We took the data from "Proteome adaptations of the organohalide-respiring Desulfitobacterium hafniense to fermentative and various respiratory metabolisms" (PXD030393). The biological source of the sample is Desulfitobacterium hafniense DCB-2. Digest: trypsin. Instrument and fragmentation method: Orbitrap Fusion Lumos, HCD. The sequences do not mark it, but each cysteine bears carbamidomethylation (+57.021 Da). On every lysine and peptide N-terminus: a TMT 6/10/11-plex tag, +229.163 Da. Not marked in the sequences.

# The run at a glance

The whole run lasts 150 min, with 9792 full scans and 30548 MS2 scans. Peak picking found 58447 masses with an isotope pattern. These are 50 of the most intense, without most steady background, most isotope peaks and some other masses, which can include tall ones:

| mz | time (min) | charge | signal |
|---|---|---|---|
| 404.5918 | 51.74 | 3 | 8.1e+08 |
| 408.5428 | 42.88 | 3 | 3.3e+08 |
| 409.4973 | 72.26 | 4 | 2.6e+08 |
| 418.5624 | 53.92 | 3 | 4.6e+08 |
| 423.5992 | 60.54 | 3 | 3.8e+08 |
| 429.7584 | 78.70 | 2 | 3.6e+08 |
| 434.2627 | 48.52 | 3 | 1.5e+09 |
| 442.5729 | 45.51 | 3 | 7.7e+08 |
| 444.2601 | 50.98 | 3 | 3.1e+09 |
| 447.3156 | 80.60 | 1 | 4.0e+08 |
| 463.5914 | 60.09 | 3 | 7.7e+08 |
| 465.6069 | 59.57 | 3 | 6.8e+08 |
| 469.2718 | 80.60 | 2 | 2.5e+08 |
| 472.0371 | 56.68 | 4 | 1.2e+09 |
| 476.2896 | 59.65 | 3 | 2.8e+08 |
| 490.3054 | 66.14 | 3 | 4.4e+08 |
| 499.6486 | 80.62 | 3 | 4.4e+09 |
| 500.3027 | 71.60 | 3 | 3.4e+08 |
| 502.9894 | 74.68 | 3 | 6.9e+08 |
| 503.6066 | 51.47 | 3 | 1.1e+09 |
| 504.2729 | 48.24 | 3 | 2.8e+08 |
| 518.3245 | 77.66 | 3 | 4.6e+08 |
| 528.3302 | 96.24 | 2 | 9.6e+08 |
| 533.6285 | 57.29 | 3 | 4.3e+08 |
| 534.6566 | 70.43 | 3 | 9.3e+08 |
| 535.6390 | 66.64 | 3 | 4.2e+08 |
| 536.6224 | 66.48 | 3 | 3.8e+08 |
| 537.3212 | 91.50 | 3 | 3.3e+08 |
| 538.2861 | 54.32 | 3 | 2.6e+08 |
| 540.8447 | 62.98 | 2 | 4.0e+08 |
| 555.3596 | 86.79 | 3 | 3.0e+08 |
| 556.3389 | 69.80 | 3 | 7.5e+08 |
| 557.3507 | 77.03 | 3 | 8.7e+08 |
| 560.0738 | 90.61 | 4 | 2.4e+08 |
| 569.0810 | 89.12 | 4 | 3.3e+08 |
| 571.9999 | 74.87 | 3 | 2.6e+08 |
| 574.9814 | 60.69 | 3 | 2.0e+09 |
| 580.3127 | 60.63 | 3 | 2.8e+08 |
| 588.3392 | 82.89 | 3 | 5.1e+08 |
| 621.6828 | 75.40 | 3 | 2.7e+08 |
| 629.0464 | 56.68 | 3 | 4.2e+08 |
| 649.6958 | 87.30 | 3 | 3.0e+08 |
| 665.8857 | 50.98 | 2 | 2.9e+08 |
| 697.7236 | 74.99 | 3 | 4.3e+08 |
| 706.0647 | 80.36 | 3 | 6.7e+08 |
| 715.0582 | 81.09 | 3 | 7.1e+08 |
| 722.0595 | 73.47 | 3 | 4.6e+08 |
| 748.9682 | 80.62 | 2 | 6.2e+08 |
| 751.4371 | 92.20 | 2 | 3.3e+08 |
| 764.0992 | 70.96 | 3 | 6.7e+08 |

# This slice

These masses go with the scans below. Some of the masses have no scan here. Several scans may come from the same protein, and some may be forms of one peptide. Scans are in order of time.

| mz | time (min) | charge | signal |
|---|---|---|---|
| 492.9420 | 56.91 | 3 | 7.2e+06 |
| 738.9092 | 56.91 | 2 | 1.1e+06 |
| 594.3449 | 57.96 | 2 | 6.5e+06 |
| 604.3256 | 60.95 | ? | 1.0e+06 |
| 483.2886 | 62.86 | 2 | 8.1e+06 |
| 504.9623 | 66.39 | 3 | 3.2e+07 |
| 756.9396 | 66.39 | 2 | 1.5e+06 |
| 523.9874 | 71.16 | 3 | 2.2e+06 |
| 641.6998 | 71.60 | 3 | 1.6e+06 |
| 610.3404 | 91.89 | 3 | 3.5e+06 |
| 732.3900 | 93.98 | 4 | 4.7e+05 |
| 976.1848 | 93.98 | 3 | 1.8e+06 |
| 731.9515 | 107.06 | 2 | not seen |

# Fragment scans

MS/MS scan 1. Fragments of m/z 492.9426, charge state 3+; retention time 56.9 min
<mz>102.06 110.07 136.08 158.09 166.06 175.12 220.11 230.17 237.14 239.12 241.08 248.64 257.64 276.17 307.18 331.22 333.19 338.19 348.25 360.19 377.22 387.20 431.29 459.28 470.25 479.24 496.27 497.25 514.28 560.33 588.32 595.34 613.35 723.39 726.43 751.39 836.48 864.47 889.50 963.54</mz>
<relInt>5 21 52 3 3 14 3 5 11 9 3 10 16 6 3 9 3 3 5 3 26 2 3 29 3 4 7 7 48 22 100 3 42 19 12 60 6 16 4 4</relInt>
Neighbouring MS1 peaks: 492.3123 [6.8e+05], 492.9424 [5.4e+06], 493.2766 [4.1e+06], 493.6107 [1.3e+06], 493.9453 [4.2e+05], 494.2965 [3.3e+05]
Candidate peptides:
1. TQEYIVHTTR, probability 99%
Fragment assignments: imm. E 102.06, imm. H 110.07, imm. Y 136.08, y1-NH3+ 158.09, y1+ 175.12, tag ion 230.17, internal VH 237.14, internal HT 239.12, y4-H2O++ 248.64, y4++ 257.64, y2+ 276.17, y5++ 307.18, b1+ 331.22, internal VHT 338.19, y3-NH3+ 360.19, y3+ 377.22, a2+ 431.29, b2+ 459.28, y4-H2O+ 496.27, y4-NH3+ 497.25, y4+ 514.28, a3+ 560.33, b3+ 588.32, y5-H2O+ 595.34, y5+ 613.35, a4+ 723.39, y6+ 726.43, b4+ 751.39, a5+ 836.48, b5+ 864.47, y7+ 889.50, b6+ 963.54

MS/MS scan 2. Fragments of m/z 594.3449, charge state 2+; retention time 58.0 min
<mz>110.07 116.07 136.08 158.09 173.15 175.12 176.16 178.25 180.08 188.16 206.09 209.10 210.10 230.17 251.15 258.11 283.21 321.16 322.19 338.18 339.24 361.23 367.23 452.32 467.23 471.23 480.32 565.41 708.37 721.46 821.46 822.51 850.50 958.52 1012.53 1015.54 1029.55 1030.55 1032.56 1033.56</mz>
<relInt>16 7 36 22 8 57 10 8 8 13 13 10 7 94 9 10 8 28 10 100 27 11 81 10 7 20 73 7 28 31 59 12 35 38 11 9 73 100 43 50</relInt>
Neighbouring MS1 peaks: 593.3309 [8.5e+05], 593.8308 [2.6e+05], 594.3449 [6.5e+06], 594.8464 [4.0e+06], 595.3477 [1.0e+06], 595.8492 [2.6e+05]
Candidate peptides:
1. HLIQEYR, probability 99%
Fragment assignments: imm. H 110.07, imm. Y 136.08, y1-NH3+ 158.09, y1+ 175.12, tag ion 230.17, internal QE 258.11, y2-NH3+ 321.16, y2+ 338.18, a1+ 339.24, b4++ 361.23, b1+ 367.23, a2+ 452.32, y3+ 467.23, b2+ 480.32, a3+ 565.41, y5+ 708.37, b4+ 721.46, y6+ 821.46, a5+ 822.51, b5+ 850.50

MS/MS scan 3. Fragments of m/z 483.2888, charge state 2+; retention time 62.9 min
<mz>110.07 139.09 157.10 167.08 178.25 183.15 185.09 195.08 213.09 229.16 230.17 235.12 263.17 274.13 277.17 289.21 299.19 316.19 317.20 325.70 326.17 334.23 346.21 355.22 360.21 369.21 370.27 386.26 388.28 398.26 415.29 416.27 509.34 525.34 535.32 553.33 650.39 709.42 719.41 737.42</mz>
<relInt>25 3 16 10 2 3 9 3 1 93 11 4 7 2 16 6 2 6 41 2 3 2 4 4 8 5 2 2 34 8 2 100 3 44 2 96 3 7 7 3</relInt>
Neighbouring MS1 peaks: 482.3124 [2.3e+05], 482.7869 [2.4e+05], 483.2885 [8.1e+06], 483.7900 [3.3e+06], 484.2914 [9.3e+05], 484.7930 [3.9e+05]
Candidate peptides:
1. SVHPSPL, probability 95%
Fragment assignments: imm. H 110.07, internal PS-CO 157.10, internal PS-H2O 167.08, internal PS 185.09, y2+ 229.16, tag ion 230.17, internal HP 235.12, a1+ 289.21, y3+ 316.19, b1+ 317.20, b4++ 325.70, b5-H2O++ 360.21, b5++ 369.21, a2+ 388.28, b2-H2O+ 398.26, b2+ 416.27, a3+ 525.34, b3-H2O+ 535.32, b3+ 553.33, b4+ 650.39, a5+ 709.42, b5-H2O+ 719.41, b5+ 737.42

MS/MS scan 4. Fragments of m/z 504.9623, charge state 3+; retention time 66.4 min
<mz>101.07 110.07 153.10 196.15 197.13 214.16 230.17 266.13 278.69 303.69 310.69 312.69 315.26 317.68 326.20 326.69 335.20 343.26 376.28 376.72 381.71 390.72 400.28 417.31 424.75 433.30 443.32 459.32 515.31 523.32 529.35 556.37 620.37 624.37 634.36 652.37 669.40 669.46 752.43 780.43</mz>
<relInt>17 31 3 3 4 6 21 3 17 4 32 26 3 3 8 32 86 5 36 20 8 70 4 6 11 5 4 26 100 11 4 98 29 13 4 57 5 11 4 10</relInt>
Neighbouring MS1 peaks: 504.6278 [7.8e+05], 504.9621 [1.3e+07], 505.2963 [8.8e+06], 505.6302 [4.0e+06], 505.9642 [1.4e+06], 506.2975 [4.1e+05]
Candidate peptides:
1. IGDHQLPM[+15.9949]K, probability 99%
Fragment assignments: imm. Q 101.07, imm. H 110.07, tag ion 230.17, internal HQ 266.13, y3-CH4SO++ 278.69, y3++ 310.69, a1+ 315.26, b4-H2O++ 317.68, b4++ 326.69, b1+ 343.26, y1+ 376.28, b5-H2O++ 381.71, b5++ 390.72, b2+ 400.28, y2-CH4SO+ 459.32, b3+ 515.31, y2+ 523.32, y3-CH4SO+ 556.37, y3+ 620.37, a4+ 624.37, b4-H2O+ 634.36, b4+ 652.37, y4-CH4SO+ 669.46, a5+ 752.43, b5+ 780.43

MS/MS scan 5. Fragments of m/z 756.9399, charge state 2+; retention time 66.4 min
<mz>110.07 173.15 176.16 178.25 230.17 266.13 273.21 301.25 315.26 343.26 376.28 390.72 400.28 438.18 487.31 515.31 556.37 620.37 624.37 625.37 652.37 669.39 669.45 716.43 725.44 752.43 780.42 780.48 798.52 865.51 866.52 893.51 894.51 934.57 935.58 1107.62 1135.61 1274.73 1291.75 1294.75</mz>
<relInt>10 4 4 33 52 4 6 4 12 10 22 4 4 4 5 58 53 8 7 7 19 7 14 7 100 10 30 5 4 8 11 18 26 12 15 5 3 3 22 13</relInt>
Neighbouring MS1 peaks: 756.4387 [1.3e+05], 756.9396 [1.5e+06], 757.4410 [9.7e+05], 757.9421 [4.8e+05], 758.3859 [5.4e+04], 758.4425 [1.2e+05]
The same neutral mass as scan 4, at another charge and at about the same time. Recurring here: scan 4's b1+, b2+, b3+, b4+, b5+, b5++, y1+ and y3+.
Candidate peptides:
1. IGDHQLPM[+15.9949]K, probability 99%
Fragment assignments: imm. H 110.07, tag ion 230.17, a1+ 315.26, b1+ 343.26, y1+ 376.28, b5++ 390.72, b2+ 400.28, internal GDHQ 438.18, a3+ 487.31, b3+ 515.31, y3-CH4SO+ 556.37, y3+ 620.37, a4+ 624.37, b4+ 652.37, y4-CH4SO+ 669.45, y4-NH3+ 716.43, a5+ 752.43, b5+ 780.42, a6+ 865.51, b6+ 893.51, y6-CH4SO+ 934.57

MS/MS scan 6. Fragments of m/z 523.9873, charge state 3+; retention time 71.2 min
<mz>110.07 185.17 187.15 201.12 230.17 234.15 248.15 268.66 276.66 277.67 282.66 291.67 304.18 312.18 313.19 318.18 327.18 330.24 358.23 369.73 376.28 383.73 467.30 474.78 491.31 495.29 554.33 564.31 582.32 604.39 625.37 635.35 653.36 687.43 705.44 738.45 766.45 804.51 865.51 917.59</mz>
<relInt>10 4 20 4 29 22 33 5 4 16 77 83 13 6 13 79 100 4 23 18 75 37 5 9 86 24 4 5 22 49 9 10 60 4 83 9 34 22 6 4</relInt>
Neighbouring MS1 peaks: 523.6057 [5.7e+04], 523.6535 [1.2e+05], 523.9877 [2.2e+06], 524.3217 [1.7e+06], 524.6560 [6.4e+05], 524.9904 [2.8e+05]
Candidate peptides:
1. QHSALVTLDK, probability 99%
Fragment assignments: imm. H 110.07, internal VT 201.12, tag ion 230.17, b2++ 248.15, b3-H2O++ 282.66, b3++ 291.67, b4-H2O++ 318.18, b4++ 327.18, a1+ 330.24, b1+ 358.23, y1+ 376.28, b5++ 383.73, a2+ 467.30, b7-H2O++ 474.78, y2+ 491.31, b2+ 495.29, a3+ 554.33, b3-H2O+ 564.31, b3+ 582.32, y3+ 604.39, a4+ 625.37, b4-H2O+ 635.35, b4+ 653.36, y4-H2O+ 687.43, y4+ 705.44, a5+ 738.45, b5+ 766.45, y5+ 804.51, b6+ 865.51, y6+ 917.59

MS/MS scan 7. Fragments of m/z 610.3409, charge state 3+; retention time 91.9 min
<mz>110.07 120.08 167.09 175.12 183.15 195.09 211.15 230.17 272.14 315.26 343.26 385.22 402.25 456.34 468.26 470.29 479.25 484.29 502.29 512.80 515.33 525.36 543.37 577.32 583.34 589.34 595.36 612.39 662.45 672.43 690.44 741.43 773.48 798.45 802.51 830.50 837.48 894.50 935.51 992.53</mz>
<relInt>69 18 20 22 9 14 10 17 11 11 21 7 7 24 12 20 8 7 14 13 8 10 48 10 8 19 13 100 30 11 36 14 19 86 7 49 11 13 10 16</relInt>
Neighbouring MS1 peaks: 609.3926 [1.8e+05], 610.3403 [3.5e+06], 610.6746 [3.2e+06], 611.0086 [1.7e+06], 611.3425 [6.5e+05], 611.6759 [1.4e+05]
Candidate peptides:
1. LLSFM[+15.9949]GHGEPLLNR, probability 99%
Fragment assignments: imm. H 110.07, imm. F 120.08, internal GH-CO 167.09, y1+ 175.12, internal PL-CO 183.15, internal GH 195.09, internal PL 211.15, tag ion 230.17, y2-NH3+ 272.14, a1+ 315.26, b1+ 343.26, y3-NH3+ 385.22, y3+ 402.25, b2+ 456.34, y8++ 468.26, y4+ 515.33, b3-H2O+ 525.36, b3+ 543.37, y5-NH3+ 595.36, y5+ 612.39, a4+ 662.45, b4-H2O+ 672.43, b4+ 690.44, y6+ 741.43, b5-CH4SO+ 773.48, y7+ 798.45, b6-CH4SO+ 830.50, b5+ 837.48, b6+ 894.50, y8+ 935.51, y9+ 992.53

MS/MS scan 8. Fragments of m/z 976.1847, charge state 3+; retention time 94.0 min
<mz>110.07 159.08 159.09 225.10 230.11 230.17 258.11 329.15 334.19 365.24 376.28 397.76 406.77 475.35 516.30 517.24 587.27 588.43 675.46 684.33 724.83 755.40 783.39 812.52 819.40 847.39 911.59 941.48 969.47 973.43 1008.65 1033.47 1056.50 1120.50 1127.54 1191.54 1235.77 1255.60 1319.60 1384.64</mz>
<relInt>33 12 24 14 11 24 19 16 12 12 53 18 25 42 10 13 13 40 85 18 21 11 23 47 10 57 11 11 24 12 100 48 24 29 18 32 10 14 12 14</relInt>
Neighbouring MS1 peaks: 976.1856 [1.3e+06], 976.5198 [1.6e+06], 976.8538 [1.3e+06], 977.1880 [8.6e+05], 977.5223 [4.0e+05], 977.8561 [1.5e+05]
Candidate peptides:
1. YGM[+15.9949]SYWSAQEAATGAVPVHSLVK, probability 99%
Fragment assignments: imm. H 110.07, internal SA 159.08, imm. W 159.09, internal HS 225.10, internal ATG 230.11, tag ion 230.17, internal QE 258.11, internal AQE 329.15, internal PVH 334.19, a1+ 365.24, y1+ 376.28, y5-H2O++ 397.76, y5++ 406.77, y2+ 475.35, y3+ 588.43, y4+ 675.46, b4+ 684.33, b5-CH4SO+ 783.39, y5+ 812.52, a5+ 819.40, b5+ 847.39, y6+ 911.59, b6-CH4SO+ 969.47, y7+ 1008.65, b6+ 1033.47, b7-CH4SO+ 1056.50, b7+ 1120.50, b8-CH4SO+ 1127.54, b8+ 1191.54, y10+ 1235.77, b9-CH4SO+ 1255.60, b9+ 1319.60, b10-CH4SO+ 1384.64

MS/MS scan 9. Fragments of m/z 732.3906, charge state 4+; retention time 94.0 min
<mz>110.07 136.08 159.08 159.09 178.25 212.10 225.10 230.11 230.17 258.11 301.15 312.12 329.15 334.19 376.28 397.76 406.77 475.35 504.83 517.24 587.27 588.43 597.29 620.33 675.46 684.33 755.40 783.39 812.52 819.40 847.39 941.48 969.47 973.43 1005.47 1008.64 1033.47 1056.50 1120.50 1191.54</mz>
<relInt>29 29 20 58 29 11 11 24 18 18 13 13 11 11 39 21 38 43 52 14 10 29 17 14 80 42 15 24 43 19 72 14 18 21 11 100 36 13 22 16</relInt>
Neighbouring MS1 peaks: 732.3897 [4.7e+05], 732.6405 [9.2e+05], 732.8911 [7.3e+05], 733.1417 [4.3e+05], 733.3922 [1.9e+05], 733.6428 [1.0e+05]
Same neutral mass as scan 8, at another charge and at about the same time. Shared peaks include that scan's b8+, y1+, y2+, y3+, y4+, y5+, y5++ and y7+.
Candidate peptides:
1. YGM[+15.9949]SYWSAQEAATGAVPVHSLVK, probability 99%
Fragment assignments: imm. H 110.07, imm. Y 136.08, internal SA 159.08, imm. W 159.09, internal ATG-H2O 212.10, internal HS 225.10, internal ATG 230.11, tag ion 230.17, internal QE 258.11, internal AATG 301.15, internal AQE 329.15, internal PVH 334.19, y1+ 376.28, y5-H2O++ 397.76, y5++ 406.77, y2+ 475.35, y7++ 504.83, y3+ 588.43, b3+ 597.29, b4-CH4SO+ 620.33, y4+ 675.46, b4+ 684.33, b5-CH4SO+ 783.39, y5+ 812.52, a5+ 819.40, b5+ 847.39, b6-CH4SO+ 969.47, a6+ 1005.47, y7+ 1008.64, b6+ 1033.47, b7-CH4SO+ 1056.50, b7+ 1120.50, b8+ 1191.54

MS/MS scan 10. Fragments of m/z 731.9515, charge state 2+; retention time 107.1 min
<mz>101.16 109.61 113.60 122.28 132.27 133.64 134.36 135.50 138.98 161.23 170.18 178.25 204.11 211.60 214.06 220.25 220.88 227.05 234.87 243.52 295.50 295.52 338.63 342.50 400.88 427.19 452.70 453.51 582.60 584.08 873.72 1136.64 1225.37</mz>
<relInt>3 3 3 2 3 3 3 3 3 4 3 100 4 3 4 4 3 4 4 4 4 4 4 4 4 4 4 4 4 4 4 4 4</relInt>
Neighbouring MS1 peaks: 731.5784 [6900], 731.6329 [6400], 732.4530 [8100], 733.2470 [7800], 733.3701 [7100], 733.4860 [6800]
Candidate peptides: no confident match

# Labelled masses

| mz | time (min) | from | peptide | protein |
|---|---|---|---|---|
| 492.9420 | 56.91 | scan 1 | TQEYIVHTTR | Rhodanese domain protein (B8FP35) |
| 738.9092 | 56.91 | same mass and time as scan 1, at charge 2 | TQEYIVHTTR | Rhodanese domain protein (B8FP35) |
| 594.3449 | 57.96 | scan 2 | HLIQEYR | ung |
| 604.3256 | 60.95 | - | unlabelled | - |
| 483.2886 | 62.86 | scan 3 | SVHPSPL | ung |
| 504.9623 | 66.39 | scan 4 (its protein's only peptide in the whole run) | IGDHQLPM[+15.9949]K | PSP1 domain protein (B8FY26) (rests on one peptide) |
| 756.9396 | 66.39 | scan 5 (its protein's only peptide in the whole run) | IGDHQLPM[+15.9949]K | PSP1 domain protein (B8FY26) (rests on one peptide) |
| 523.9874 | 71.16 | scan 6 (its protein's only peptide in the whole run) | QHSALVTLDK | Helicase (B8FR88) (rests on one peptide) |
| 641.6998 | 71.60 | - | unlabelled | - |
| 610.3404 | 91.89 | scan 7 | LLSFM[+15.9949]GHGEPLLNR | Radical SAM domain protein (B8FTT8) |
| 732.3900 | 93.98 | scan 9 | YGM[+15.9949]SYWSAQEAATGAVPVHSLVK | Rhodanese domain protein (B8FP35) |
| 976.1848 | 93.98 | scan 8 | YGM[+15.9949]SYWSAQEAATGAVPVHSLVK | Rhodanese domain protein (B8FP35) |
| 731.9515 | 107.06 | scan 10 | unlabelled | - |

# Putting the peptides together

- Scans 1, 8 and 9: 2 peptides of Rhodanese domain protein (Dhaf_1508, B8FP35). These scans cover residues 201-210 and 309-331 of its 352 residues.
- Scans 2 and 3: 2 peptides of Uracil-DNA glycosylase (ung, B8FSV8). These scans cover residues 27-33 and 183-189 of its 223 residues.